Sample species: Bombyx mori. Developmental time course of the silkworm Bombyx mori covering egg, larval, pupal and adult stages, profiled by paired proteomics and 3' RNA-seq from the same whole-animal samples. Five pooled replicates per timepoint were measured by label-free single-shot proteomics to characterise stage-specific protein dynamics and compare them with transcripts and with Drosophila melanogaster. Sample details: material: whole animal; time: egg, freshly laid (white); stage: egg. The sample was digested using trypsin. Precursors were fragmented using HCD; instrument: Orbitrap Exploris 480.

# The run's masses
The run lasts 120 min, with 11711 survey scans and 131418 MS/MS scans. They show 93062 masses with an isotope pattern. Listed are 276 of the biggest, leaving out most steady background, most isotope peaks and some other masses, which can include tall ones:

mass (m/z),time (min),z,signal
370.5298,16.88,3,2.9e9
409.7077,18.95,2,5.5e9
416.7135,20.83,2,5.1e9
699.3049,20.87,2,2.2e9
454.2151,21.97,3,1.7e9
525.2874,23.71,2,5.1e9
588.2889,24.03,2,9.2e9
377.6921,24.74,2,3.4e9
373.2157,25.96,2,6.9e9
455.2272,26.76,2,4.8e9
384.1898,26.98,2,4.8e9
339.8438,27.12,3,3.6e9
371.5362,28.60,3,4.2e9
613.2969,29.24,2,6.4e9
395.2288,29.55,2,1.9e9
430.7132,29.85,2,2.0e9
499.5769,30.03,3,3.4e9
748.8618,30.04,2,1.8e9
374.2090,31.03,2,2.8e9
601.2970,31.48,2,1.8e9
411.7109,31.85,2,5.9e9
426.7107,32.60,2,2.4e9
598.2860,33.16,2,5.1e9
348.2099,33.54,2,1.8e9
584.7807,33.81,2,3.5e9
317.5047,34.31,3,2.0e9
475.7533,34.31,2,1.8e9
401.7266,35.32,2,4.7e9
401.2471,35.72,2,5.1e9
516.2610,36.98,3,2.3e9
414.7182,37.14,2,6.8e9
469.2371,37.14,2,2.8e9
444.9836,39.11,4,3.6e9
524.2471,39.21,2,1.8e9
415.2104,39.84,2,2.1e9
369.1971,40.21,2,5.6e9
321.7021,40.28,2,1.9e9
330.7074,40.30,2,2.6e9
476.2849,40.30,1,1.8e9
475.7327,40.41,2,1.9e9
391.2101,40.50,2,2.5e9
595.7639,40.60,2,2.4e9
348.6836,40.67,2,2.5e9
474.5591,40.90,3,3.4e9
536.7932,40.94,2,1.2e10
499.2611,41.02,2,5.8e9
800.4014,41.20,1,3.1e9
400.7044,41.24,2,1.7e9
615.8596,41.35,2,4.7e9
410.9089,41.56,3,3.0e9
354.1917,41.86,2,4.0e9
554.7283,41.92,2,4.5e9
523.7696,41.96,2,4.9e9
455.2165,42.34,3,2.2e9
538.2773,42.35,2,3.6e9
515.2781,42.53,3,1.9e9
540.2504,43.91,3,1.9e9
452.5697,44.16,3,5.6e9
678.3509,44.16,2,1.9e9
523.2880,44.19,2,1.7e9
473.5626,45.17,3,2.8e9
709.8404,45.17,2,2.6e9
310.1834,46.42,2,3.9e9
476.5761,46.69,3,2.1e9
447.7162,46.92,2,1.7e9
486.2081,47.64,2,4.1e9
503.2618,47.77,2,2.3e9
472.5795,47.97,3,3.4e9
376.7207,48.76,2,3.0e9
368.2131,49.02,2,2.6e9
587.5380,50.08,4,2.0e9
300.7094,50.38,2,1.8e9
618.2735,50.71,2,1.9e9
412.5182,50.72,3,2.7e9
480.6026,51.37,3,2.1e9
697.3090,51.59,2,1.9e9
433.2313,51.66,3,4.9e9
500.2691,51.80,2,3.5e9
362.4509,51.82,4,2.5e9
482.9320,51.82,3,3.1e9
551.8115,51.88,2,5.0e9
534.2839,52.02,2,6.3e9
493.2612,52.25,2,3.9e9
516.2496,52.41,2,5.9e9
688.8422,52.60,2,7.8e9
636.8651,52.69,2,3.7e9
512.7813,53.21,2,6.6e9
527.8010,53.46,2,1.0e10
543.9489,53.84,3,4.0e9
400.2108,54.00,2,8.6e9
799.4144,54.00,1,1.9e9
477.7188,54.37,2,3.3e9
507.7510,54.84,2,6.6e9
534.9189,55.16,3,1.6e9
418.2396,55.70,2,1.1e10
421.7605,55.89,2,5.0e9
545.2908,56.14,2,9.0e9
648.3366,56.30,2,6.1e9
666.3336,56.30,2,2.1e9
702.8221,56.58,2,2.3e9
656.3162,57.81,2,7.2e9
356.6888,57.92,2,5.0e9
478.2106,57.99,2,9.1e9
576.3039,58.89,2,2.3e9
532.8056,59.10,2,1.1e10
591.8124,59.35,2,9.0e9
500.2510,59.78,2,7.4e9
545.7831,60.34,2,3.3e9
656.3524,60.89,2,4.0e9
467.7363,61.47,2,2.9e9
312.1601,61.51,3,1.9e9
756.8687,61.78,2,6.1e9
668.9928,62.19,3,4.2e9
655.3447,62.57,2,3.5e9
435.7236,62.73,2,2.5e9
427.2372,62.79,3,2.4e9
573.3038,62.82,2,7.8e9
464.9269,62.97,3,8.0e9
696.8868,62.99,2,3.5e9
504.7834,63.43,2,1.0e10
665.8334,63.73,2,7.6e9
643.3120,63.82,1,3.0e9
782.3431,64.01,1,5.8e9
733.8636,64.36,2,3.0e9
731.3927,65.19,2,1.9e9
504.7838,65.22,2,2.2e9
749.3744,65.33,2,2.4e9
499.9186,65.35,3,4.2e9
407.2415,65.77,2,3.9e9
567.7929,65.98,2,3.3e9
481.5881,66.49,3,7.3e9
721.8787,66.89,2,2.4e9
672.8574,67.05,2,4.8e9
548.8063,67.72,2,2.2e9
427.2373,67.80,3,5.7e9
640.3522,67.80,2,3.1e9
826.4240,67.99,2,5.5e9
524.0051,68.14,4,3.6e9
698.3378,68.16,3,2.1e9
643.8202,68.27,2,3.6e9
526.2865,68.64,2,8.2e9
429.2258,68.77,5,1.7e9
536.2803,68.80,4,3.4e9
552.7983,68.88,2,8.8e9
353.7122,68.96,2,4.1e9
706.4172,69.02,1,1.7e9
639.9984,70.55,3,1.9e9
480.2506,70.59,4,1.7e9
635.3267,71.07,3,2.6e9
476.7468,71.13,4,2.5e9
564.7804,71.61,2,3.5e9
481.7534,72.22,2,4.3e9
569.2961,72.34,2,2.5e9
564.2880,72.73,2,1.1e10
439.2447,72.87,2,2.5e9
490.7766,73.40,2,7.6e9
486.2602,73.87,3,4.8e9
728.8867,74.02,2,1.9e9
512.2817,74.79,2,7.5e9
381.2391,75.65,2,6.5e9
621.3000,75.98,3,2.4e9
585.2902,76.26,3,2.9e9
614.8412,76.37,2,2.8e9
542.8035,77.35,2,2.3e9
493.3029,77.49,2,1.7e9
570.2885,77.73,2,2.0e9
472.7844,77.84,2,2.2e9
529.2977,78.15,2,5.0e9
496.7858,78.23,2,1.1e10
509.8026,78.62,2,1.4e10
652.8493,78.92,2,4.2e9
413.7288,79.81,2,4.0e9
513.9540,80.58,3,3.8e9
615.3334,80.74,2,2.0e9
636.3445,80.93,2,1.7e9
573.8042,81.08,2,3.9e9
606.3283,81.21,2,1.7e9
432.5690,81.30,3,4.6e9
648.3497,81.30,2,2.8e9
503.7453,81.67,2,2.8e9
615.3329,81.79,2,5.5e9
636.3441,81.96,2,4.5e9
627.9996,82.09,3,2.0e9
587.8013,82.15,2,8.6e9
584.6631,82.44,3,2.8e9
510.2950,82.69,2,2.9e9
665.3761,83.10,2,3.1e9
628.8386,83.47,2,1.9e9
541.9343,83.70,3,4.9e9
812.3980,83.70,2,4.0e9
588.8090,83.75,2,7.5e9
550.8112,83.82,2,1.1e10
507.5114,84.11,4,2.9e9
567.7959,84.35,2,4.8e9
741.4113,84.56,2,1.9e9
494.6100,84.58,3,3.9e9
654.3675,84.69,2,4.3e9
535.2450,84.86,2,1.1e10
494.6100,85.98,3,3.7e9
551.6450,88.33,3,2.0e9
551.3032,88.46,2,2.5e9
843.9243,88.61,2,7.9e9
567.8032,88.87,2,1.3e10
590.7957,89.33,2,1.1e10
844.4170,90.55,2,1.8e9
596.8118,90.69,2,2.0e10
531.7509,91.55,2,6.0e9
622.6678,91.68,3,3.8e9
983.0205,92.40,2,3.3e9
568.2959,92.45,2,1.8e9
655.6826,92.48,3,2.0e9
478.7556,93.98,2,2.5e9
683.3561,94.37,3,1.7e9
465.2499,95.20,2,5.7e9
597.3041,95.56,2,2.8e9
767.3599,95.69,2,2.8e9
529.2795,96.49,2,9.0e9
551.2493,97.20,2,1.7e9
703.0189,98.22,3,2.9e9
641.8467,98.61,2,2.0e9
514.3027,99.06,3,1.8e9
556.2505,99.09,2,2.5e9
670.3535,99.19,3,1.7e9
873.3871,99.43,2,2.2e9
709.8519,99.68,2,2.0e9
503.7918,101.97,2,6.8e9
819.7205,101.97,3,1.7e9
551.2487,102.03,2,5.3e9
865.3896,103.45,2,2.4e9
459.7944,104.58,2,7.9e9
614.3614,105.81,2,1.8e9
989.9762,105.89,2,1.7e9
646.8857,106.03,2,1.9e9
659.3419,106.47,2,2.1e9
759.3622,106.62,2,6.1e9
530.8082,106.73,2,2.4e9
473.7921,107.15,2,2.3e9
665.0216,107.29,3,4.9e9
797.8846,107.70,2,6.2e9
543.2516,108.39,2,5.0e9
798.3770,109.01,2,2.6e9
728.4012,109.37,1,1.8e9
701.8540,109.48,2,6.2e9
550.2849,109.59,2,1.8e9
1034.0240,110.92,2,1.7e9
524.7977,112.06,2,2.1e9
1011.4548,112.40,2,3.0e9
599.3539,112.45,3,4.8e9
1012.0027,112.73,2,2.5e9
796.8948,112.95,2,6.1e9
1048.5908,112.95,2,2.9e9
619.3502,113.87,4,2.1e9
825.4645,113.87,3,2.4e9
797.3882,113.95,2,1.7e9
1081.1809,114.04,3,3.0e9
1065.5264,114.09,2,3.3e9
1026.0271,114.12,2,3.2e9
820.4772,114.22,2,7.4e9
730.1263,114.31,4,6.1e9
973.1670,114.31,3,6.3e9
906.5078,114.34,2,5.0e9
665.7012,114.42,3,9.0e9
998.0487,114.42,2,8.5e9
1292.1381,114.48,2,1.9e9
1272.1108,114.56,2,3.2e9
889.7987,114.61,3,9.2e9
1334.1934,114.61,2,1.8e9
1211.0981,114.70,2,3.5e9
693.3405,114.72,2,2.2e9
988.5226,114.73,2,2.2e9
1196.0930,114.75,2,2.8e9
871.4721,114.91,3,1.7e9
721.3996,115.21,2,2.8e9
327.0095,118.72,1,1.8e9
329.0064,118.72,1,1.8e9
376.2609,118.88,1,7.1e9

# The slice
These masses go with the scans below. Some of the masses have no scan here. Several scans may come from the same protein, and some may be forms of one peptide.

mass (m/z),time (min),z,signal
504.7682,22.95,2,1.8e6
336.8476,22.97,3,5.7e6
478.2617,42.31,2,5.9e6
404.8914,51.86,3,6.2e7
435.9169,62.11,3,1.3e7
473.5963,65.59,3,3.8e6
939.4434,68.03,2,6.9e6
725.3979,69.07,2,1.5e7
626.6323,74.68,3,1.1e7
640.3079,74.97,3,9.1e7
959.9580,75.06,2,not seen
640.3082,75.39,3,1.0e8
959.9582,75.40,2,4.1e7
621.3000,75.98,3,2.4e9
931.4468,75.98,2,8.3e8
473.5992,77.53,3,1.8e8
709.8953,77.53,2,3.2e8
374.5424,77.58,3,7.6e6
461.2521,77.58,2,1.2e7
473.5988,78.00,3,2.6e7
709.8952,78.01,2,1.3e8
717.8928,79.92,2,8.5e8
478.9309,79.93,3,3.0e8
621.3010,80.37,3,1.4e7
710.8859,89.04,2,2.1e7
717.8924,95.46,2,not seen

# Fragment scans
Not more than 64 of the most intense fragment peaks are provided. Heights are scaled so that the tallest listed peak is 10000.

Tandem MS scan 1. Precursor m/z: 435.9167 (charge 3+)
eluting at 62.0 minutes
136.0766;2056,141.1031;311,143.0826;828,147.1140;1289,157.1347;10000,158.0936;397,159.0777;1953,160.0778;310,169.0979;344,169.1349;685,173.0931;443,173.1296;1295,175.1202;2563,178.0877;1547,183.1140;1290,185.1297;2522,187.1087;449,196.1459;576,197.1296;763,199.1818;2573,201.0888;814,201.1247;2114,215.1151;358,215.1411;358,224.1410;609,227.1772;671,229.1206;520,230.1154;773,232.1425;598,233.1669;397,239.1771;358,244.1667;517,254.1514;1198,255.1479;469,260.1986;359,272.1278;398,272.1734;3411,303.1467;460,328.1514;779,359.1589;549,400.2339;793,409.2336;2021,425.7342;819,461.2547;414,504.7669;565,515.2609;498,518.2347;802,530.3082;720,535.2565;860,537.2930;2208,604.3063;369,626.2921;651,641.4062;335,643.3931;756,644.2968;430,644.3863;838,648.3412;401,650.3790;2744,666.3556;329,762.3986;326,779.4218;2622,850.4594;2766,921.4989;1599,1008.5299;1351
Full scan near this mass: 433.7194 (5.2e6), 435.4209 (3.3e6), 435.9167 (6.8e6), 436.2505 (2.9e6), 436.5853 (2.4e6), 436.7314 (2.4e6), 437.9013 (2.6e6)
Sequence: AILSAAELQHPR - 99%
Protein: Vitellogenin (VG, Q27309)
Matched peaks:
mz,ion
157.1347,a2
272.1734,y2
850.4594,y7
650.3790,y5
779.4218,y6
199.1818,int(IL-CO)
175.1202,y1
185.1297,b2
537.2930,y4
201.1247,int(LS)
409.2336,y3
159.0777,int(SA)
921.4989,y8
1008.5299,y9
173.1296,int(LS-CO)
183.1140,int(LS-H2O)
143.0826,int(AA)
425.7342,y7(2+)
201.0888,int(AE)
230.1154,int(SAA)
227.1772,int(IL)
504.7669,y9(2+)
359.1589,int(SAAE)
255.1479,y2-NH3
173.0931,int(AE-CO)
461.2547,y8(2+)
272.1278,int(AAE)
158.0936,y1-NH3
762.3986,y6-NH3

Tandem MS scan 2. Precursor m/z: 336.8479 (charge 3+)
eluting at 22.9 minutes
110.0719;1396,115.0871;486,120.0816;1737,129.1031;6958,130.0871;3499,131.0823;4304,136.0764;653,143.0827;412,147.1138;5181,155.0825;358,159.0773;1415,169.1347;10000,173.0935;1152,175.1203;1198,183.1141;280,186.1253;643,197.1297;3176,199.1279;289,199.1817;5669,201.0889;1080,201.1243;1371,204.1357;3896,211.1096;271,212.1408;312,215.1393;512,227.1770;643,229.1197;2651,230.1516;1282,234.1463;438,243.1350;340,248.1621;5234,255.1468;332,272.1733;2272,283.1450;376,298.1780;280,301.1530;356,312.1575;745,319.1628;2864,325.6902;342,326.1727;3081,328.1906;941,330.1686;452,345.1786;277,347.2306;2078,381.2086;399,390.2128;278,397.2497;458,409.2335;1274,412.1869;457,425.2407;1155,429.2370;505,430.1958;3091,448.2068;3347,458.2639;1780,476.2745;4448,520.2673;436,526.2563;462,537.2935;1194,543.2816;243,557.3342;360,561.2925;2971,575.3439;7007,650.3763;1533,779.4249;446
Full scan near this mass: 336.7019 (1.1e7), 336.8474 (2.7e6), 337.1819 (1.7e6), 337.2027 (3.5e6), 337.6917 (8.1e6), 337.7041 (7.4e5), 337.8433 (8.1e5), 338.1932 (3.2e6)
Against scan 1, this peptide measures about 297.21 Da lighter. The peaks in common include that scan's y1, y2, y3, y4, y5 and y6.
Sequence: SAAELQHPR - 90%
Protein: Vitellogenin (VG, Q27309)
Matched peaks:
mz,ion
131.0823,a2
272.1733,y2
650.3763,y5
159.0773,b2
110.0719,immonium H
409.2335,y3
175.1203,y1
537.2935,y4
779.4249,y6
520.2673,y4-NH3
381.2086,y6-H2O(2+)
325.6902,y5(2+)
255.1468,y2-NH3
390.2128,y6(2+)

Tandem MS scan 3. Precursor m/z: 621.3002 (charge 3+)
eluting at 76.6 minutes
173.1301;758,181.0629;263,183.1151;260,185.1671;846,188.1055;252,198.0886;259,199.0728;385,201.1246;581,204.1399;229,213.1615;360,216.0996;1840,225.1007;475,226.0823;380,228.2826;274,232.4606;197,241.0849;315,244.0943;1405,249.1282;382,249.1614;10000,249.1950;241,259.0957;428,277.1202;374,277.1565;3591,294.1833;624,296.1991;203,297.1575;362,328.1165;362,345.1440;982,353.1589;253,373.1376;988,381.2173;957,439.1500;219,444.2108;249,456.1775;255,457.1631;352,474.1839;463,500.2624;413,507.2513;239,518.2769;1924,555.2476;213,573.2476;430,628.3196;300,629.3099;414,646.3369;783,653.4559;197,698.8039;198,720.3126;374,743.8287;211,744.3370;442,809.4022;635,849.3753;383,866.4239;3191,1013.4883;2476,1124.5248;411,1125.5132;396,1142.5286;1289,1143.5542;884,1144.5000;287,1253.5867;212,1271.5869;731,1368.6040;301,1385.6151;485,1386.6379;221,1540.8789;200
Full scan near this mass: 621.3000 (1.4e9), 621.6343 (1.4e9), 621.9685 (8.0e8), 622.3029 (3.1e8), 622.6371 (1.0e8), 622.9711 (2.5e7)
Sequence: YLVTNEEFGYQHSFK - 99%
Protein: Vitellogenin (VG, Q27309)
Matched peaks:
mz,ion
249.1614,a2
277.1565,b2
866.4239,y7
1013.4883,y8
518.2769,y4
216.0996,int(TN)
244.0943,int(NE)
1142.5286,y9
373.1376,int(NEE)
345.1440,int(TNE)
381.2173,y3
185.1671,int(LV-CO)
646.3369,y5
173.1301,int(VT-CO)
1271.5869,y10
809.4022,y6
294.1833,y2
201.1246,int(VT)
1385.6151,y11
225.1007,int(HS)
474.1839,int(TNEE)
259.0957,int(EE)
629.3099,y5-NH3
500.2624,y4-H2O
1124.5248,y9-H2O
1125.5132,y9-NH3
226.0823,int(NE-H2O)
277.1202,int(EF)
213.1615,int(LV)
241.0849,int(EE-H2O)
1368.6040,y11-NH3
628.3196,y5-H2O
183.1151,int(VT-H2O)
198.0886,int(TN-H2O)
353.1589,int(QHS)
188.1055,int(TN-CO)
444.2108,int(VTNE)
507.2513,y8(2+)
1253.5867,y10-H2O

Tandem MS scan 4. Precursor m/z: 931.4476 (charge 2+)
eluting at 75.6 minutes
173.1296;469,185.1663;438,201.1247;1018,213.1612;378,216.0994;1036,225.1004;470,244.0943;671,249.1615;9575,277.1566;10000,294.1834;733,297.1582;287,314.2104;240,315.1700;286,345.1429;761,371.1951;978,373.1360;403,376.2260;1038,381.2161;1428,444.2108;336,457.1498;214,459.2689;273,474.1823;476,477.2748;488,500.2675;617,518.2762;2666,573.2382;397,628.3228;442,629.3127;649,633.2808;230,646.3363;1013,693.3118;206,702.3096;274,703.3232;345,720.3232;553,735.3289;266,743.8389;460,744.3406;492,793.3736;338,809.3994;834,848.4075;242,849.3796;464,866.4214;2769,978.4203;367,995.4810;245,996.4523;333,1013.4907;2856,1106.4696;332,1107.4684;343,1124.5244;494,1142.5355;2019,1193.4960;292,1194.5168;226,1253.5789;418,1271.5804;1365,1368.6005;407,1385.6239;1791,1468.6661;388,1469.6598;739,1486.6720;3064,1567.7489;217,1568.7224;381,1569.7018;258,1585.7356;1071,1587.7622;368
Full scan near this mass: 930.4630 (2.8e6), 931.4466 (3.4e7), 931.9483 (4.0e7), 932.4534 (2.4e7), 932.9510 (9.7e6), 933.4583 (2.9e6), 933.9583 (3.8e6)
The same neutral mass as scan 3, at another charge. Shared peaks include that scan's y4, y5, y6, y7, y8, y9, y10 and y11.
Sequence: YLVTNEEFGYQHSFK - 99%
Protein: Vitellogenin (VG, Q27309)
Matched peaks:
mz,ion
277.1566,b2
249.1615,a2
1486.6720,y12
1013.4907,y8
866.4214,y7
518.2762,y4
1142.5355,y9
1385.6239,y11
381.2161,y3
1271.5804,y10
1585.7356,y13
376.2260,b3
216.0994,int(TN)
201.1247,int(VT)
646.3363,y5
809.3994,y6
345.1429,int(TNE)
294.1834,y2
244.0943,int(NE)
629.3127,y5-NH3
500.2675,y4-H2O
1124.5244,y9-H2O
744.3406,y12(2+) 13C
477.2748,b4
225.1004,int(HS)
173.1296,int(VT-CO)
743.8389,y12(2+)
628.3228,y5-H2O
185.1663,int(LV-CO)
1253.5789,y10-H2O
1368.6005,y11-NH3
373.1360,int(NEE)
1468.6661,y12-H2O
1568.7224,b13
213.1612,int(LV)
793.3736,y13(2+)
444.2108,int(VTNE)
297.1582,int(VTN-H2O)
315.1700,int(VTN)
735.3289,y12-NH3(2+)
995.4810,y8-H2O
848.4075,y7-H2O
314.2104,int(LVT)
693.3118,y11(2+)

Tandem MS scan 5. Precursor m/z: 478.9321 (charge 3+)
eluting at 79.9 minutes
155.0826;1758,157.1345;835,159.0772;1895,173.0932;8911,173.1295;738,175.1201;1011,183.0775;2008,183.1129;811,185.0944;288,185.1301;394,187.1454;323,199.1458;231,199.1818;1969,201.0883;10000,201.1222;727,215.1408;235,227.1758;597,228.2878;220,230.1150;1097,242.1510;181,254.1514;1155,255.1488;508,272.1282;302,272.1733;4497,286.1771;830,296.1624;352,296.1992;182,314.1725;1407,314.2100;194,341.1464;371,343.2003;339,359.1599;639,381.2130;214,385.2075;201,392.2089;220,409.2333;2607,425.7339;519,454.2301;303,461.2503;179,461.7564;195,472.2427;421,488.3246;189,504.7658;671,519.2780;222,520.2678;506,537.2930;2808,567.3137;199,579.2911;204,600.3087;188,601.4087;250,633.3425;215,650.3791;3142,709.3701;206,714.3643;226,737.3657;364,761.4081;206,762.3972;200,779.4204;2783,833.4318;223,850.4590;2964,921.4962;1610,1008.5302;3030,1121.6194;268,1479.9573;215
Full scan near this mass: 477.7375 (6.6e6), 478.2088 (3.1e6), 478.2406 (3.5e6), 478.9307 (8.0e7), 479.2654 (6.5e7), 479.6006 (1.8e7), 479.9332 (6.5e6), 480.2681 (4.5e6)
Compared with scan 1, the neutral mass is about 129.05 Da heavier. The peaks in common include that scan's y5, y6, y7, y7(2+), y8, y8(2+), y9 and y9(2+). Moved by the same mass: scan 1's b2 to 314.1725 (b3 here).
Sequence: (ac)-SAILSAAELQHPR - 90%
Protein: Vitellogenin (VG, Q27309)
Matched peaks:
mz,ion
201.0883,b2
173.0932,a2
272.1733,y2
650.3791,y5
1008.5302,y9
850.4590,y7
537.2930,y4
779.4204,y6
409.2333,y3
183.0775,b2-H2O
199.1818,int(IL-CO)
159.0772,int(SA)
921.4962,y8
314.1725,b3
230.1150,int(SAA)
175.1201,y1
157.1345,int(AI-CO)
286.1771,a3
504.7658,y9(2+)
359.1599,int(SAAE)
227.1758,int(IL)
425.7339,y7(2+)
255.1488,y2-NH3
520.2678,y4-NH3
185.1301,int(AI)
296.1624,b3-H2O
343.2003,int(LSAA)
272.1282,int(AAE)
1121.6194,y10
833.4318,y7-NH3
392.2089,y3-NH3
381.2130,y6-H2O(2+)
761.4081,y6-H2O
385.2075,int(AAEL)
762.3972,y6-NH3
567.3137,b6-H2O
461.7564,y8(2+) 13C
314.2100,int(ILS)
296.1992,int(ILS-H2O)
242.1510,int(LQ)
461.2503,y8(2+)

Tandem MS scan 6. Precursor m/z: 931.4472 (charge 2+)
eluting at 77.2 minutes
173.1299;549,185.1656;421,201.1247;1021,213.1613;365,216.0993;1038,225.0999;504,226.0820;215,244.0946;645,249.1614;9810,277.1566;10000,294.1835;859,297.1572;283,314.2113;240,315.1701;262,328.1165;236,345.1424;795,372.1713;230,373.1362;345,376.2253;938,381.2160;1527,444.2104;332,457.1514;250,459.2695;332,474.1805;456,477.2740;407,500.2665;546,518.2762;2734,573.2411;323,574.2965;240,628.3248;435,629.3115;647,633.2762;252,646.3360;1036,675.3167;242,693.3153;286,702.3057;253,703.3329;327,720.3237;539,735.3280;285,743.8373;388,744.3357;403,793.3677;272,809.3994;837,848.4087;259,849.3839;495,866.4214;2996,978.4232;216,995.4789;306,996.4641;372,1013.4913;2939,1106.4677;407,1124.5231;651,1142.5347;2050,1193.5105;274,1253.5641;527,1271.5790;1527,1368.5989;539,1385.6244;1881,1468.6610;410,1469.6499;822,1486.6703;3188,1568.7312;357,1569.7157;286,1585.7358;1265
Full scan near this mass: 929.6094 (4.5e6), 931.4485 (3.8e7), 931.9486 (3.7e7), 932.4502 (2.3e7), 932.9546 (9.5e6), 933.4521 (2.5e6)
The same precursor as scan 4, but 2 min later. Shared peaks include scan 4's y9, y10, y11, y11(2+), y12, y12(2+), y13 and y13(2+).
Sequence: YLVTNEEFGYQHSFK - 99%
Protein: Vitellogenin (VG, Q27309)
Matched peaks:
mz,ion
277.1566,b2
249.1614,a2
1486.6703,y12
866.4214,y7
1013.4913,y8
518.2762,y4
1142.5347,y9
1385.6244,y11
381.2160,y3
1271.5790,y10
1585.7358,y13
216.0993,int(TN)
646.3360,y5
201.1247,int(VT)
376.2253,b3
294.1835,y2
809.3994,y6
1469.6499,y12-NH3
345.1424,int(TNE)
1124.5231,y9-H2O
629.3115,y5-NH3
244.0946,int(NE)
173.1299,int(VT-CO)
500.2665,y4-H2O
1368.5989,y11-NH3
1253.5641,y10-H2O
225.0999,int(HS)
628.3248,y5-H2O
185.1656,int(LV-CO)
1468.6610,y12-H2O
477.2740,b4
744.3357,y12(2+) 13C
743.8373,y12(2+)
213.1613,int(LV)
373.1362,int(NEE)
444.2104,int(VTNE)
703.3329,b6-NH3
995.4789,y8-H2O
693.3153,y11(2+)
735.3280,y12-NH3(2+)
297.1572,int(VTN-H2O)
793.3677,y13(2+)
315.1701,int(VTN)
848.4087,y7-H2O
314.2113,int(LVT)
574.2965,b5-NH3
372.1713,int(HSF)
226.0820,int(NE-H2O)

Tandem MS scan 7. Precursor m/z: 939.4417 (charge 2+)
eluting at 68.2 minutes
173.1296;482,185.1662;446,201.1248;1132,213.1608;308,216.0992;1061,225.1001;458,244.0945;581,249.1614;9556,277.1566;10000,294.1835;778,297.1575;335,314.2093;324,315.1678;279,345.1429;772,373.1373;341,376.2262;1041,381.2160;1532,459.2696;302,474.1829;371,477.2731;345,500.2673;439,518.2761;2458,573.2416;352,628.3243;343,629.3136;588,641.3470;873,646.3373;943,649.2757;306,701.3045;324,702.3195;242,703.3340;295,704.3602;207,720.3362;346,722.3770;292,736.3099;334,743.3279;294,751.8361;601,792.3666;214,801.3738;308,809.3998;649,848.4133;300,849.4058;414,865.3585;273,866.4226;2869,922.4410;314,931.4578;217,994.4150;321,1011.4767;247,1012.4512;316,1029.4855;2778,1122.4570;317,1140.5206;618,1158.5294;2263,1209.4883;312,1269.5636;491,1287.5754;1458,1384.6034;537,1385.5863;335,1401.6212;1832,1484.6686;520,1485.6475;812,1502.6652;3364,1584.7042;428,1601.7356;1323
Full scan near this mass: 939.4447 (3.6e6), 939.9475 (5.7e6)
Sequence: no confident match

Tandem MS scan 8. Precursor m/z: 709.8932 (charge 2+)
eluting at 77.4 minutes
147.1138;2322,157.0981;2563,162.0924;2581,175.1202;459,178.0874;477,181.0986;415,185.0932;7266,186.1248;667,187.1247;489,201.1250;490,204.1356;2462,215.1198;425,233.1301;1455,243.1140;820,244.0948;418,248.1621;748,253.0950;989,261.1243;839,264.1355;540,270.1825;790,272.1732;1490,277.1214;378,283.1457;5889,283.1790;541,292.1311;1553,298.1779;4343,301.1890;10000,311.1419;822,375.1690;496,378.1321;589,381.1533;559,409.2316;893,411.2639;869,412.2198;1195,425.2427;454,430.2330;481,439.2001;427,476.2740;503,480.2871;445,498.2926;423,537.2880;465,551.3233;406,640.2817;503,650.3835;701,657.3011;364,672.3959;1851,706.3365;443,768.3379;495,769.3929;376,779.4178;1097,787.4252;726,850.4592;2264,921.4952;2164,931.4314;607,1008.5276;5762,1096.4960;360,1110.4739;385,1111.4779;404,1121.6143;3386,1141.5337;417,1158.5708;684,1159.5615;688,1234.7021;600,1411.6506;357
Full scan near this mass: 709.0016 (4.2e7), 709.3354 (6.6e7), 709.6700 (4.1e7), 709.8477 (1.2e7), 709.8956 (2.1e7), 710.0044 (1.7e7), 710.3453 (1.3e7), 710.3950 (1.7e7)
Compared with scan 5, this peptide measures about 16.00 Da lighter. The peaks in common include that scan's y3, y4, y5, y6, y7, y8, y9 and y10. Moved by the same mass: that scan's b3 to 298.1779.
Sequence: (+26)-SAILSAAELQHPR - 75%
Protein: Vitellogenin (VG, Q27309), if the peptide is right
Matched peaks:
mz,ion
185.0932,b2
1008.5276,y9
298.1779,b3
1121.6143,y10
157.0981,a2
850.4592,y7
921.4952,y8
272.1732,y2
779.4178,y6
409.2316,y3
411.2639,b4
270.1825,a3
650.3835,y5
1234.7021,y11
201.1250,int(LS)
537.2880,y4
175.1202,y1
480.2871,b5-H2O
498.2926,b5
551.3233,b6-H2O

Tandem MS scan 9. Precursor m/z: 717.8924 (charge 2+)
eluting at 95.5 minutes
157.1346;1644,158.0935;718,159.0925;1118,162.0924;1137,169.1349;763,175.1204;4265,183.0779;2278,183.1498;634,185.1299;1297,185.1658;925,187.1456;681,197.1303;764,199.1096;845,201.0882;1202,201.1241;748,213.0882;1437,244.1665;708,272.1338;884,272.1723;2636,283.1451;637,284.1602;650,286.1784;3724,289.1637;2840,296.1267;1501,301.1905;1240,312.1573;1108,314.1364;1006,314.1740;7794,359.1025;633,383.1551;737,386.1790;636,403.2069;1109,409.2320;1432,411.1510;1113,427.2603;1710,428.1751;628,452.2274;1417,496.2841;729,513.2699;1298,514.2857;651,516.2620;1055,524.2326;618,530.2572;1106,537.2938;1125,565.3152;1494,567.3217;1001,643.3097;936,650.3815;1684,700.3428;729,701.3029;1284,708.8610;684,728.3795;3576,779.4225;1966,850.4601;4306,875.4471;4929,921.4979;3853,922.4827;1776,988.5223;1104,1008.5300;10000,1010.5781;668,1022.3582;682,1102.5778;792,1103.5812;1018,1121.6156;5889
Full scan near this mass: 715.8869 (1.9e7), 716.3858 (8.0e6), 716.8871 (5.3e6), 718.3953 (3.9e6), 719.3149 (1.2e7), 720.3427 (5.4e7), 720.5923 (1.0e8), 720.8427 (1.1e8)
The same neutral mass as scan 5, at another charge, but 16 min later. Shared peaks include scan 5's y3, y4, y5, y6, y7, y8, y9 and y10.
Sequence: (ac)-SAILSAAELQHPR - 85%
Protein: Vitellogenin (VG, Q27309)
Matched peaks:
mz,ion
1008.5300,y9
314.1740,b3
1121.6156,y10
850.4601,y7
175.1204,y1
921.4979,y8
286.1784,a3
272.1723,y2
183.0779,b2-H2O
779.4225,y6
427.2603,b4
650.3815,y5
157.1346,int(AI-CO)
409.2320,y3
185.1299,int(AI)
201.0882,b2
537.2938,y4
567.3217,b6-H2O
201.1241,int(LS)
496.2841,b5-H2O
158.0935,y1-NH3

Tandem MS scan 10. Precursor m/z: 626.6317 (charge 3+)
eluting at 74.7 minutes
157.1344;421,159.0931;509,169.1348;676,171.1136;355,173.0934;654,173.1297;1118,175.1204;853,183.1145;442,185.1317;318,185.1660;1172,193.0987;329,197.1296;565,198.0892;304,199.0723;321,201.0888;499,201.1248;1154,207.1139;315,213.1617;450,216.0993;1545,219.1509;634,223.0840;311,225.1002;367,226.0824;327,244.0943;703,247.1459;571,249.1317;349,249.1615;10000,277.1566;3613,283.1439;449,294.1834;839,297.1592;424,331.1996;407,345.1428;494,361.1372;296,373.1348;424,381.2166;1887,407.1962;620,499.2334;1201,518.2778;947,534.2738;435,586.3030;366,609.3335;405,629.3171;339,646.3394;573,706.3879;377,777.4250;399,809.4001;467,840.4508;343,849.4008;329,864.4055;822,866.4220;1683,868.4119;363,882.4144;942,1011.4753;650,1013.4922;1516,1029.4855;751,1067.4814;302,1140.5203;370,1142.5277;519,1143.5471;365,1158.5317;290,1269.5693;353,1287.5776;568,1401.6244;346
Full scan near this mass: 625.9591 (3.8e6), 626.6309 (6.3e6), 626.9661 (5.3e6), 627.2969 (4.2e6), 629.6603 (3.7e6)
Sequence: no confident match

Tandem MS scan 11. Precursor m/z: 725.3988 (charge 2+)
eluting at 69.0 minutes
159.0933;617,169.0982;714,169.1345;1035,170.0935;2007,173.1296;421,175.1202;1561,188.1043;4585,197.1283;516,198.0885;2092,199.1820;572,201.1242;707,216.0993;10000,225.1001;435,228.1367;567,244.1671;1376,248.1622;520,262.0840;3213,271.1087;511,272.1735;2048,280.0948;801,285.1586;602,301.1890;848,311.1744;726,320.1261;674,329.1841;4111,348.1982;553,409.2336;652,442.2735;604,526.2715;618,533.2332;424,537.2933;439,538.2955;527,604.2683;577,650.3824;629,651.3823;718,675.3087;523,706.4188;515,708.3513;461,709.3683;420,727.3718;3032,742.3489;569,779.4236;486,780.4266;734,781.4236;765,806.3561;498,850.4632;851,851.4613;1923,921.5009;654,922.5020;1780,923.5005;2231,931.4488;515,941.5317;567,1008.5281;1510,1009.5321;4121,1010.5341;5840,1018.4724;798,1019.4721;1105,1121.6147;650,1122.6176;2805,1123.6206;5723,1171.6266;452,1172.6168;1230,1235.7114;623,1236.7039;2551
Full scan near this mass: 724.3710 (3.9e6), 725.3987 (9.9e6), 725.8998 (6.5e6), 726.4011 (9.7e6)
Compared with scan 5, this peptide measures about 15.01 Da heavier. Recurring here: scan 5's y3, y4, y5, y6, y7, y8, y9 and y10. Moved by the same mass: scan 5's b2 to 216.0993, b3 to 329.1841.
Sequence: (cam)-SAILSAAELQHPR - 65%
Protein: Vitellogenin (VG, Q27309), if the peptide is right
Matched peaks:
mz,ion
216.0993,b2
188.1043,a2
329.1841,b3
198.0885,b2-H2O
272.1735,y2
175.1202,y1
1008.5281,y9
850.4632,y7
301.1890,a3
311.1744,b3-H2O
921.5009,y8
409.2336,y3
1121.6147,y10
650.3824,y5
442.2735,b4
779.4236,y6
537.2933,y4

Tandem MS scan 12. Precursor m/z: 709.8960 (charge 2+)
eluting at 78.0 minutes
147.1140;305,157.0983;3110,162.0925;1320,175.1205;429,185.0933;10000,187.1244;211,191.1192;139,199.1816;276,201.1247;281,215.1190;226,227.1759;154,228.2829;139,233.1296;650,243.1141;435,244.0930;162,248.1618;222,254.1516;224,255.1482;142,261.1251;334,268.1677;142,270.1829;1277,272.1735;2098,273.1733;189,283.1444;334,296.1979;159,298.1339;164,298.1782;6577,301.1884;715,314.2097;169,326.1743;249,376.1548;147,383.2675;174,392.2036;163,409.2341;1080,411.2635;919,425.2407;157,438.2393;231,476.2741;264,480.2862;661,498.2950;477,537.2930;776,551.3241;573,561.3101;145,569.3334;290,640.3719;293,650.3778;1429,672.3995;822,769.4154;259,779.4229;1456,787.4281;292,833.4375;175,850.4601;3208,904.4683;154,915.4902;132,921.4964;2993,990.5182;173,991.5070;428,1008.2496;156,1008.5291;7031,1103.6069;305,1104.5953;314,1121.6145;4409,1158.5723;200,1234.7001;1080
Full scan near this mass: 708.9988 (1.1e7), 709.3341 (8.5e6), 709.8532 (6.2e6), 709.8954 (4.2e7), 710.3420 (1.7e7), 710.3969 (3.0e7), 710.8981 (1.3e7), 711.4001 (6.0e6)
Compared with scan 9, this peptide measures about 15.99 Da lighter. Recurring here: scan 9's y3, y4, y5, y6, y7, y8, y9 and y10. Moved by the same mass: scan 9's b2 to 185.0933, b3 to 298.1782, b4 to 411.2635.
Sequence: (+26)-SAILSAAELQHPR - 85%
Protein: Vitellogenin (VG, Q27309)
Matched peaks:
mz,ion
185.0933,b2
1008.5291,y9
298.1782,b3
1121.6145,y10
850.4601,y7
157.0983,a2
921.4964,y8
272.1735,y2
779.4229,y6
650.3778,y5
270.1829,a3
1234.7001,y11
409.2341,y3
411.2635,b4
537.2930,y4
480.2862,b5-H2O
551.3241,b6-H2O
498.2950,b5
175.1205,y1
991.5070,y9-NH3
1104.5953,y10-NH3
1103.6069,y10-H2O
640.3719,b7
569.3334,b6
201.1247,int(LS)
199.1816,int(IL-CO)
769.4154,b8
833.4375,y7-NH3
383.2675,a4
990.5182,y9-H2O
314.2097,int(ILS)
392.2036,y3-NH3
296.1979,int(ILS-H2O)
904.4683,y8-NH3
227.1759,int(IL)
561.3101,y10(2+)
255.1482,y2-NH3

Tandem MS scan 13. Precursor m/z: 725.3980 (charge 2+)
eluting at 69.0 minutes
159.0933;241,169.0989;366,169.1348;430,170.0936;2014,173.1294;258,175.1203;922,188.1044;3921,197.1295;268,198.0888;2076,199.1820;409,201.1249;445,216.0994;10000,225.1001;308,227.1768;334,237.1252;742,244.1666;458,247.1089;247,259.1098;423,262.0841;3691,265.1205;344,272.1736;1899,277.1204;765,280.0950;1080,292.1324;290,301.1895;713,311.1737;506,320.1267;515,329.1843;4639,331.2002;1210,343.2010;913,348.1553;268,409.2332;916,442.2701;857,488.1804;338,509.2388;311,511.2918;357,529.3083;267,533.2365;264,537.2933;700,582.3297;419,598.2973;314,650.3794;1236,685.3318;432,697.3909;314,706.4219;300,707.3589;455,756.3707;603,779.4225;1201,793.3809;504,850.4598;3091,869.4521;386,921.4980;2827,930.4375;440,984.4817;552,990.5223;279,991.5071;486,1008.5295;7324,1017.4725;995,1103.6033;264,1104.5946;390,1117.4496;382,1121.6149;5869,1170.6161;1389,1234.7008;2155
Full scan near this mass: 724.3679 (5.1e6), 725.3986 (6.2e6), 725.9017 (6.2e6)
Against scan 5, this peptide measures about 15.01 Da heavier. Recurring here: scan 5's y3, y4, y5, y6, y7, y8, y9 and y10. Shifted by that mass: that scan's b2 to 216.0994, b3 to 329.1843.
Sequence: (cam)-SAILSAAELQHPR - 65%
Protein: Vitellogenin (VG, Q27309), if the peptide is right
Matched peaks:
mz,ion
216.0994,b2
1008.5295,y9
1121.6149,y10
329.1843,b3
188.1044,a2
850.4598,y7
921.4980,y8
1234.7008,y11
198.0888,b2-H2O
272.1736,y2
650.3794,y5
779.4225,y6
175.1203,y1
409.2332,y3
343.2010,int(LSAA)
442.2701,b4
301.1895,a3
537.2933,y4
311.1737,b3-H2O
991.5071,y9-NH3
201.1249,int(LS)
582.3297,b6-H2O
199.1820,int(IL-CO)
1104.5946,y10-NH3
511.2918,b5-H2O
227.1768,int(IL)
990.5223,y9-H2O
1103.6033,y10-H2O
173.1294,int(LS-CO)

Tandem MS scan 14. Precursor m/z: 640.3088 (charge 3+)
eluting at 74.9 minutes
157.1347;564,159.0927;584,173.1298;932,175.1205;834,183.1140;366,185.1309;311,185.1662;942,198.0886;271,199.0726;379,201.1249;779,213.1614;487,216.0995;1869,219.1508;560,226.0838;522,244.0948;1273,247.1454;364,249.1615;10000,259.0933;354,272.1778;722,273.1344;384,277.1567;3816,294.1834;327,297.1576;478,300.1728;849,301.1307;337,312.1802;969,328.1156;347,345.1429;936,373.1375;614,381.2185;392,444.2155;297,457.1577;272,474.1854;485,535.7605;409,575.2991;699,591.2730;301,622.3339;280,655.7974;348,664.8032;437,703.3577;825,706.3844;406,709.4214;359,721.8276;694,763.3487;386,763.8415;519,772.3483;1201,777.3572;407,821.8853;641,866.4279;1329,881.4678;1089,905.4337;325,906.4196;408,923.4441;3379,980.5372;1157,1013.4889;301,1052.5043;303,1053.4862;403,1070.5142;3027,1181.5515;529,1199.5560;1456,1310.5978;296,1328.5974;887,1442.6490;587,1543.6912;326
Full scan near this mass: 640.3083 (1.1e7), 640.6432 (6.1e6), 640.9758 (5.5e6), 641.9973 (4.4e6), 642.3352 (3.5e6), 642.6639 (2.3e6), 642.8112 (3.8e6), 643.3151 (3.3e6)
Against scan 4, this peptide measures about 57.02 Da heavier. Shared peaks include scan 4's b2, y2 and y3. Shifted by that mass: that scan's y4 to 575.2991, y5 to 703.3577, y6 to 866.4279, y7 to 923.4441, y8 to 1070.5142.
Sequence: YLVTNEEFGYQH(cam)SFK - 90%
Protein: Vitellogenin (VG, Q27309)
Matched peaks:
mz,ion
249.1615,a2
277.1567,b2
923.4441,y7
1070.5142,y8
216.0995,int(TN)
1199.5560,y9
866.4279,y6
244.0948,int(NE)
772.3483,y12(2+)
185.1662,int(LV-CO)
345.1429,int(TNE)
173.1298,int(VT-CO)
1328.5974,y10
703.3577,y5
201.1249,int(VT)
575.2991,y4
721.8276,y11(2+)
821.8853,y13(2+)
373.1375,int(NEE)
1442.6490,y11
1181.5515,y9-H2O
226.0838,int(NE-H2O)
763.8415,y12-NH3(2+)
213.1614,int(LV)
474.1854,int(TNEE)
664.8032,y10(2+)
535.7605,y8(2+)
906.4196,y7-NH3
381.2185,y3
763.3487,y12-H2O(2+)
183.1140,int(VT-H2O)
259.0933,int(EE)
655.7974,y10-H2O(2+)
294.1834,y2
1543.6912,y12
905.4337,y7-H2O
1052.5043,y8-H2O
591.2730,y9-H2O(2+)
444.2155,int(VTNE)
1310.5978,y10-H2O
198.0886,int(TN-H2O)

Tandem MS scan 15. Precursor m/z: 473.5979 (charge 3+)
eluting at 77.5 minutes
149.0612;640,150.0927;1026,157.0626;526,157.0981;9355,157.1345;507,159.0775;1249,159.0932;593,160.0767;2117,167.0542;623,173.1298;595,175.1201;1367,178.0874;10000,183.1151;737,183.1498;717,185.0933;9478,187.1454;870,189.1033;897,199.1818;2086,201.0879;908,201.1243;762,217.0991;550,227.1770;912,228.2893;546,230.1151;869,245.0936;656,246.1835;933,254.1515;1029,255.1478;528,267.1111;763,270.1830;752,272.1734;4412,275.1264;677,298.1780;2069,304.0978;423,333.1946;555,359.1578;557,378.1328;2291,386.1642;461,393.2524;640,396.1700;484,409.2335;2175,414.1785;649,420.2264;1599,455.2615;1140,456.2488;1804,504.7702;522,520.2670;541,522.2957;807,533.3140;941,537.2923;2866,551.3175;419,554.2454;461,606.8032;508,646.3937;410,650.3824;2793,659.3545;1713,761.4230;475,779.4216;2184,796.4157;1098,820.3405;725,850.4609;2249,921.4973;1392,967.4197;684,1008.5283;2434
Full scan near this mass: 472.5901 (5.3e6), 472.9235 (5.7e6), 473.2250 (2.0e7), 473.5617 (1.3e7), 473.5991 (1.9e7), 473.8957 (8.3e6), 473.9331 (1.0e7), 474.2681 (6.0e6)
Same neutral mass as scan 12, at another charge. Recurring here: that scan's y2, y3, y4, y5, y6, y7, y8 and y9.
Sequence: (+26)-SAILSAAELQHPR - 75%
Protein: Vitellogenin (VG, Q27309), if the peptide is right
Matched peaks:
mz,ion
185.0933,b2
157.0981,a2
272.1734,y2
537.2923,y4
650.3824,y5
1008.5283,y9
850.4609,y7
779.4216,y6
409.2335,y3
199.1818,int(IL-CO)
298.1780,b3
921.4973,y8
175.1201,y1
159.0775,int(SA)
227.1770,int(IL)
201.0879,int(AE)
230.1151,int(SAA)
201.1243,int(LS)
270.1830,a3
183.1151,int(LS-H2O)
393.2524,b4-H2O
173.1298,int(LS-CO)
359.1578,int(SAAE)
520.2670,y4-NH3
255.1478,y2-NH3
504.7702,y9(2+)
551.3175,b6-H2O

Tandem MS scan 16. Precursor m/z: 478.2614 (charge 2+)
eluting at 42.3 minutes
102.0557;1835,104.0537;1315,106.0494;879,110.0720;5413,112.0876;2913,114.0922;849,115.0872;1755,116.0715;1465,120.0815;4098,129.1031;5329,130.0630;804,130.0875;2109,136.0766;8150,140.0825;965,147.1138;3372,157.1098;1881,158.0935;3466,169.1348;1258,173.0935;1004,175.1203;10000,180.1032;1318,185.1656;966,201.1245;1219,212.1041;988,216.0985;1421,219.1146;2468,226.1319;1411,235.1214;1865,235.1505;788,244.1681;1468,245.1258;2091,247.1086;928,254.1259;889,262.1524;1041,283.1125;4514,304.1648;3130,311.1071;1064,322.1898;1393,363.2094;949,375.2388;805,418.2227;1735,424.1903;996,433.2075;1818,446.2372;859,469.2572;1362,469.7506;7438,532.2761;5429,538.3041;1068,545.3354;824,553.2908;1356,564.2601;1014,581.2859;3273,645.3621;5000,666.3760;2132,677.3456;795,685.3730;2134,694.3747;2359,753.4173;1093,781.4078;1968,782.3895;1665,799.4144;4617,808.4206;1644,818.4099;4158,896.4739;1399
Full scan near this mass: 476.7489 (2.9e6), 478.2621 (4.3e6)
Sequence: RNFYLSR - 99%
Protein: Vitellogenin (VG, Q27309)
Matched peaks:
mz,ion
175.1203,y1
136.0766,immonium Y
469.7506,p-NH3(2+)
799.4144,y6
120.0815,immonium F
158.0935,y1-NH3
581.2859,b4
112.0876,immonium R-NH3
694.3747,b5
685.3730,y5
666.3760,a5
245.1258,y2-NH3
781.4078,b6
157.1098,y1-H2O
418.2227,b3
782.3895,y6-NH3
469.2572,p-H2O(2+)
553.2908,a4
201.1245,int(LS)
538.3041,y4
262.1524,y2
564.2601,b4-NH3
254.1259,b2-NH3
375.2388,y3
677.3456,b5-NH3

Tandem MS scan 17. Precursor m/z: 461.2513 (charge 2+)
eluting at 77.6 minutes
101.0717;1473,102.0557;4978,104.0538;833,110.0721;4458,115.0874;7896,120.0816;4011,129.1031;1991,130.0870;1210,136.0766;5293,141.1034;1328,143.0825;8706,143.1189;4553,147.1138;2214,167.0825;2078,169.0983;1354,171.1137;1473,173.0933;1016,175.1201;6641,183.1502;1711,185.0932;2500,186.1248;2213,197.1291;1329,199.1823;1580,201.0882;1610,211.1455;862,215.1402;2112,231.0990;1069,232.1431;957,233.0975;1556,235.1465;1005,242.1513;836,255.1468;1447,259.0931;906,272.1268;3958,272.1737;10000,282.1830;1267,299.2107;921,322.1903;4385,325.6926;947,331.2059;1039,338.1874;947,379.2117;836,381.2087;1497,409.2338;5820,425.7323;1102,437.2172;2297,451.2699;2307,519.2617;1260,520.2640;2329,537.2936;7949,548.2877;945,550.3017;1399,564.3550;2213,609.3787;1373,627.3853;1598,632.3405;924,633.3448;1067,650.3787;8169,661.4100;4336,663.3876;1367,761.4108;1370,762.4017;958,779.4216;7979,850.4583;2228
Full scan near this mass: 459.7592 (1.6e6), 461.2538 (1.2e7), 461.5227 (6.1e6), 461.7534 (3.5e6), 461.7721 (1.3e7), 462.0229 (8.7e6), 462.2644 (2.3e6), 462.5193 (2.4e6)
Relative to scan 2, this peptide measures about 87.03 Da lighter. The peaks in common include that scan's y1, y2, y3, y4, y5, y5(2+) and y6.
Sequence: AAELQHPR - 99%
Protein: Vitellogenin (VG, Q27309)
Matched peaks:
mz,ion
272.1737,y2
143.0825,b2
650.3787,y5
779.4216,y6
537.2936,y4
115.0874,a2
175.1201,y1
409.2338,y3
102.0557,immonium E
110.0721,immonium H
272.1268,b3
520.2640,y4-NH3
850.4583,y7
201.0882,int(AE)
381.2087,y6-H2O(2+)
101.0717,immonium Q
255.1468,y2-NH3
761.4108,y6-H2O
425.7323,y7(2+)
633.3448,y5-NH3
173.0933,int(AE-CO)
762.4017,y6-NH3
325.6926,y5(2+)
242.1513,int(LQ)
379.2117,int(LQH)

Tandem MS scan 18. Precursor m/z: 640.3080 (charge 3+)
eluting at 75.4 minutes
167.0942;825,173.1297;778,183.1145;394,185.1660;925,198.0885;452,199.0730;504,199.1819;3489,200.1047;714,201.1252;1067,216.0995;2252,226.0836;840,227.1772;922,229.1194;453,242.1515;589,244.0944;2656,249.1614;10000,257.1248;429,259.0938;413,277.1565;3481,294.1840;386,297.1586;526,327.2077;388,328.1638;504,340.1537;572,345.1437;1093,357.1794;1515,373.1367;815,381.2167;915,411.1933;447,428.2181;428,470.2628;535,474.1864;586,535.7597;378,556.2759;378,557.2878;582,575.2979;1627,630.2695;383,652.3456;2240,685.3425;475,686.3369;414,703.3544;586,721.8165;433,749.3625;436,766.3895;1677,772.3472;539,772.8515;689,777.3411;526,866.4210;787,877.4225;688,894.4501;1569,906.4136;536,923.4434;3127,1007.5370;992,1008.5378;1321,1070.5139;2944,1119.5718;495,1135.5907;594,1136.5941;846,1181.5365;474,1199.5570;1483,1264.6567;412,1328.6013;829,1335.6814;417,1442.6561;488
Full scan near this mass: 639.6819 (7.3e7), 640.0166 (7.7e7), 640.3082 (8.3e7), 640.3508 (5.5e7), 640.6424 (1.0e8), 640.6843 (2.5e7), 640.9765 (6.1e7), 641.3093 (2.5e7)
The same precursor as scan 14. The peaks in common include scan 14's y6, y7, y8, y8(2+), y9, y10, y11 and y12(2+).
Sequence: YLVTNEEFGYQH(cam)SFK - 90%
Protein: Vitellogenin (VG, Q27309)
Matched peaks:
mz,ion
249.1614,a2
277.1565,b2
923.4434,y7
1070.5139,y8
244.0944,int(NE)
216.0995,int(TN)
575.2979,y4
1199.5570,y9
345.1437,int(TNE)
201.1252,int(VT)
381.2167,y3
226.0836,int(NE-H2O)
1328.6013,y10
373.1367,int(NEE)
866.4210,y6
173.1297,int(VT-CO)
772.8515,y12(2+) 13C
474.1864,int(TNEE)
703.3544,y5
557.2878,y4-H2O
772.3472,y12(2+)
906.4136,y7-NH3
1442.6561,y11
685.3425,y5-H2O
1181.5365,y9-H2O
198.0885,int(TN-H2O)
686.3369,y5-NH3
259.0938,int(EE)
183.1145,int(VT-H2O)
294.1840,y2
535.7597,y8(2+)

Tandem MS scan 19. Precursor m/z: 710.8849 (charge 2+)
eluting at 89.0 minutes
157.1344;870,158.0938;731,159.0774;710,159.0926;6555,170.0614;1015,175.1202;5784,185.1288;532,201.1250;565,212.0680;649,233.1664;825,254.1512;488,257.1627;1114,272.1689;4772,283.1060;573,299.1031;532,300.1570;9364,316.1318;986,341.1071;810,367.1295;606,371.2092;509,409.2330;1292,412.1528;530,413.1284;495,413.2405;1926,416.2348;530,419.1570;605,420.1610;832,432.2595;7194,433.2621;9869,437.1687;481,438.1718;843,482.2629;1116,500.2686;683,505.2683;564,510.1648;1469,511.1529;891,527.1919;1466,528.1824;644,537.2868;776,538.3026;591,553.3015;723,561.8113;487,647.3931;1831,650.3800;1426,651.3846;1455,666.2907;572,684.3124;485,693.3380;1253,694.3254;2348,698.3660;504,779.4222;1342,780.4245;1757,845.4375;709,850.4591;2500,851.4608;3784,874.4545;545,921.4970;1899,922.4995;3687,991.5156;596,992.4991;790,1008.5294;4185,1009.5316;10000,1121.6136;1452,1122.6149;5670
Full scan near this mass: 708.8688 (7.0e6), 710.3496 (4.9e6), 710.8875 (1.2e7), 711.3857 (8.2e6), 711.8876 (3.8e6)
Against scan 12, the neutral mass is about 1.98 Da heavier. Shared peaks include scan 12's y1, y3, y5, y6, y7, y8, y9 and y10. Moved by the same mass: that scan's b3 to 300.1570, b4 to 413.2405.
Sequence: (fo)-SAILSAAELQHPR - 65%; or S(fo)AILSAAELQHPR - 10%
The doubt is over which residue is modified.
Protein: Vitellogenin (VG, Q27309), if the peptide is right
Matched peaks, assuming the first:
mz,ion
300.1570,b3
175.1202,y1
1008.5294,y9
850.4591,y7
413.2405,b4
921.4970,y8
1121.6136,y10
650.3800,y5
779.4222,y6
409.2330,y3
482.2629,b5-H2O
158.0938,y1-NH3
553.3015,b6-H2O
159.0774,a2

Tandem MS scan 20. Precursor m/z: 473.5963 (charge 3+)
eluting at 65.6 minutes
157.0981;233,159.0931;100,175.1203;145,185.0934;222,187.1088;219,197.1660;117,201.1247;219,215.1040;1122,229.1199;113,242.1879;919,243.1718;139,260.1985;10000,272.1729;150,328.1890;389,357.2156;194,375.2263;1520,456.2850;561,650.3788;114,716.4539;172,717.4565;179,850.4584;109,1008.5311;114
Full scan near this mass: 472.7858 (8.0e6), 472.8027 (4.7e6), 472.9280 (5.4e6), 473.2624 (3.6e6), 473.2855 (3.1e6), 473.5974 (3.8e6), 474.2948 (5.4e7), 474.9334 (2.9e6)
Sequence: (+26)-SAILSAAELQHPR - 35%
Protein: Vitellogenin (VG, Q27309), if the peptide is right
Matched peaks:
mz,ion
157.0981,a2
185.0934,b2
272.1729,y2
175.1203,y1
1008.5311,y9
650.3788,y5
850.4584,y7

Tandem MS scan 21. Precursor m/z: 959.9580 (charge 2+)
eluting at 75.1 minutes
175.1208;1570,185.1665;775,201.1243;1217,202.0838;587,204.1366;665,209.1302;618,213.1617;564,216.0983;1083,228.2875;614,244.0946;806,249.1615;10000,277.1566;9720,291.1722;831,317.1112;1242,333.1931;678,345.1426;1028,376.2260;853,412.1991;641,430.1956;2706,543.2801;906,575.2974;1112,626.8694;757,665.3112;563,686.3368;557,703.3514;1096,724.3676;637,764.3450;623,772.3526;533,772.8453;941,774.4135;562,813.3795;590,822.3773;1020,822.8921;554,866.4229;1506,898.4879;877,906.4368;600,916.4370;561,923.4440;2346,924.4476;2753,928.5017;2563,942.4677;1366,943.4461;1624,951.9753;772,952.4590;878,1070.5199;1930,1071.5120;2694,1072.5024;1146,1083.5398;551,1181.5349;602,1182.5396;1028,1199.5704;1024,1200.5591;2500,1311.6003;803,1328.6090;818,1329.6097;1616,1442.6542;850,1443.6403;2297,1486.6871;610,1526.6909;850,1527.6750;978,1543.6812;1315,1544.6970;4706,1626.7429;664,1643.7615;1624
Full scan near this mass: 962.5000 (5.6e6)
The same neutral mass as scan 18, at another charge and at about the same time. A modification may sit on another residue here, which would move the fragments between the two sites. Recurring here: that scan's y5, y6, y7, y8, y9, y10, y11 and y12(2+).
Sequence: YLVTNEEFGYQHSFK(cam) - 55%; or YLVTNEEFGYQH(cam)SFK - 15%
The doubt is over which residue is modified.
Protein: Vitellogenin (VG, Q27309), if the peptide is right
Matched peaks, assuming the first:
mz,ion
249.1615,a2
277.1566,b2
924.4476,y7 13C
923.4440,y7
1070.5199,y8
866.4229,y6
1543.6812,y12
201.1243,int(VT)
575.2974,y4
703.3514,y5
216.0983,int(TN)
1182.5396,y9-NH3
345.1426,int(TNE)
1199.5704,y9
376.2260,b3
1526.6909,y12-NH3
1442.6542,y11
1328.6090,y10
244.0946,int(NE)
185.1665,int(LV-CO)
333.1931,y2-H2O
204.1366,y1
1181.5349,y9-H2O
813.3795,y13-NH3(2+)
213.1617,int(LV)
686.3368,y5-NH3
772.3526,y12(2+)

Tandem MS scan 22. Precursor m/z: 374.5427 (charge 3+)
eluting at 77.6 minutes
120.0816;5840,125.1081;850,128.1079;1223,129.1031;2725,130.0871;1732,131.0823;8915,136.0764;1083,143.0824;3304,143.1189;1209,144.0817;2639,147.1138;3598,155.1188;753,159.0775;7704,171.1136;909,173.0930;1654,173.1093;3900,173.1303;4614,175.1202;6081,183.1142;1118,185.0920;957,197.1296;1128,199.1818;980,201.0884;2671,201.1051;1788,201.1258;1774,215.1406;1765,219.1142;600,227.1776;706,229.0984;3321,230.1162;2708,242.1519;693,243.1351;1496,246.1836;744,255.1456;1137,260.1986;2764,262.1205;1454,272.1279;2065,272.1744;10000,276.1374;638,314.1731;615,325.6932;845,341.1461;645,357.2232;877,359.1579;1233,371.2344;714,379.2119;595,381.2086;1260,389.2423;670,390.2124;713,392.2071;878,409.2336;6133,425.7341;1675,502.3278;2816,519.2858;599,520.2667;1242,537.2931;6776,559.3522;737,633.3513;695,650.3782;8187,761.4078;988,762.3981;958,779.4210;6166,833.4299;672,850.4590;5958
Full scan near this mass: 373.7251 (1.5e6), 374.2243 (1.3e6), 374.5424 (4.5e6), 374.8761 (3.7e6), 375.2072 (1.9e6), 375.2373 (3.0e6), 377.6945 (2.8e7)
Compared with scan 2, this peptide measures about 113.08 Da heavier. The peaks in common include scan 2's y1, y2, y3, y4, y5, y5(2+), y6 and y6(2+).
Sequence: LSAAELQHPR - 99%
Protein: Vitellogenin (VG, Q27309)
Matched peaks:
mz,ion
272.1744,y2
131.0823,int(SA-CO)
650.3782,y5
159.0775,int(SA)
537.2931,y4
779.4210,y6
409.2336,y3
175.1202,y1
850.4590,y7
173.1303,a2
143.0824,int(AA)
230.1162,int(SAA)
201.0884,int(AE)
272.1279,int(AAE)
201.1258,b2
215.1406,int(EL-CO)
425.7341,y7(2+)
173.0930,int(AE-CO)
243.1351,int(EL)
381.2086,y6-H2O(2+)
520.2667,y4-NH3
359.1579,int(SAAE)
255.1456,y2-NH3
183.1142,b2-H2O
761.4078,y6-H2O
762.3981,y6-NH3
392.2071,y3-NH3
325.6932,y5(2+)
390.2124,y6(2+)
633.3513,y5-NH3
242.1519,int(LQ)
314.1731,int(AEL)
519.2858,y4-H2O
379.2119,int(LQH)

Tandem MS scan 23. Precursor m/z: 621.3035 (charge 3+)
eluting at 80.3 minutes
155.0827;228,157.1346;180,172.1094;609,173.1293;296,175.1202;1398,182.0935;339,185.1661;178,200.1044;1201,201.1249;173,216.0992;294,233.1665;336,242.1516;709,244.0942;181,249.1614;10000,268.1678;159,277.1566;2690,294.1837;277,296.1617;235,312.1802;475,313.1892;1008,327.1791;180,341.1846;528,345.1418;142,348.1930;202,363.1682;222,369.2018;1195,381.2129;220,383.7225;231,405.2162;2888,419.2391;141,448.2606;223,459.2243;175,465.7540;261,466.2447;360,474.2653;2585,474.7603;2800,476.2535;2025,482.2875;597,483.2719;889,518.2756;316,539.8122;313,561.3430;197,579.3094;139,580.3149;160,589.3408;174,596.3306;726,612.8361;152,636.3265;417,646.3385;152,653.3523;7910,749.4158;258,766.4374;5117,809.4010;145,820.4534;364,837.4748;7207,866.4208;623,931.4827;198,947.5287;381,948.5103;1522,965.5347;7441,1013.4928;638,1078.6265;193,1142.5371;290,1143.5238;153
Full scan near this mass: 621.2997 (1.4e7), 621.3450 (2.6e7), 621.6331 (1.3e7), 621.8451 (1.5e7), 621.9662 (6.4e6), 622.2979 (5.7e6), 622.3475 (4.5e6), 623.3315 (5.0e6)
Same neutral mass as scan 4, in a different charge state, but 5 min later. Shared peaks include scan 4's y2, y3, y4, y5, y6, y7, y8 and y9.
Sequence: YLVTNEEFGYQHSFK - 90%
Protein: Vitellogenin (VG, Q27309)
Matched peaks:
mz,ion
249.1614,a2
277.1566,b2
1013.4928,y8
866.4208,y7
518.2756,y4
1142.5371,y9
294.1837,y2
381.2129,y3
646.3385,y5
809.4010,y6
345.1418,int(TNE)

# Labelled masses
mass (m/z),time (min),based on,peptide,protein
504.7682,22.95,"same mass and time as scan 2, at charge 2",SAAELQHPR,VG
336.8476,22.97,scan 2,SAAELQHPR,VG
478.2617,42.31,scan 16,RNFYLSR,VG
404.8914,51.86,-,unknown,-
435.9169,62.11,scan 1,AILSAAELQHPR,VG
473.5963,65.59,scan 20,(+26)-SAILSAAELQHPR (only a guess),"VG, if the peptide is right"
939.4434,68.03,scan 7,unknown,-
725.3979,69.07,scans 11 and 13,(cam)-SAILSAAELQHPR (uncertain),"VG, if the peptide is right"
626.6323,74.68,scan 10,unknown,-
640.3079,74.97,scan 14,YLVTNEEFGYQH(cam)SFK,VG
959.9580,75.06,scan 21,YLVTNEEFGYQHSFK(cam) (uncertain),"VG, if the peptide is right"
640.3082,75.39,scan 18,YLVTNEEFGYQH(cam)SFK,VG
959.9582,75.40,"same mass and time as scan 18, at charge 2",YLVTNEEFGYQH(cam)SFK,VG
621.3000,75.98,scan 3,YLVTNEEFGYQHSFK,VG
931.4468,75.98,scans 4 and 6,YLVTNEEFGYQHSFK,VG
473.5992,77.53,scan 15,(+26)-SAILSAAELQHPR (uncertain),"VG, if the peptide is right"
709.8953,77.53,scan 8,(+26)-SAILSAAELQHPR (uncertain),"VG, if the peptide is right"
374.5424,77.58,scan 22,LSAAELQHPR,VG
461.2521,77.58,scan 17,AAELQHPR,VG
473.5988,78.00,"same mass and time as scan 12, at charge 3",(+26)-SAILSAAELQHPR,VG
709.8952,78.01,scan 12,(+26)-SAILSAAELQHPR,VG
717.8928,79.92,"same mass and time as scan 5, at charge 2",(ac)-SAILSAAELQHPR,VG
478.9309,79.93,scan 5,(ac)-SAILSAAELQHPR,VG
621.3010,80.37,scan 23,YLVTNEEFGYQHSFK,VG
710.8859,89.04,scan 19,(fo)-SAILSAAELQHPR (uncertain),"VG, if the peptide is right"
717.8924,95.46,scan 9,(ac)-SAILSAAELQHPR,VG

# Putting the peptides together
- Scans 1, 2, 3, 4, 5, 6, 9, 12, 14, 16, 17, 18, 22 and 23: 7 peptides of Vitellogenin (VG, Q27309). These scans cover residues 742-760 and 767-781 of its 1782 residues. Scans 8, 11, 13, 15, 19, 20 and 21 may belong here too.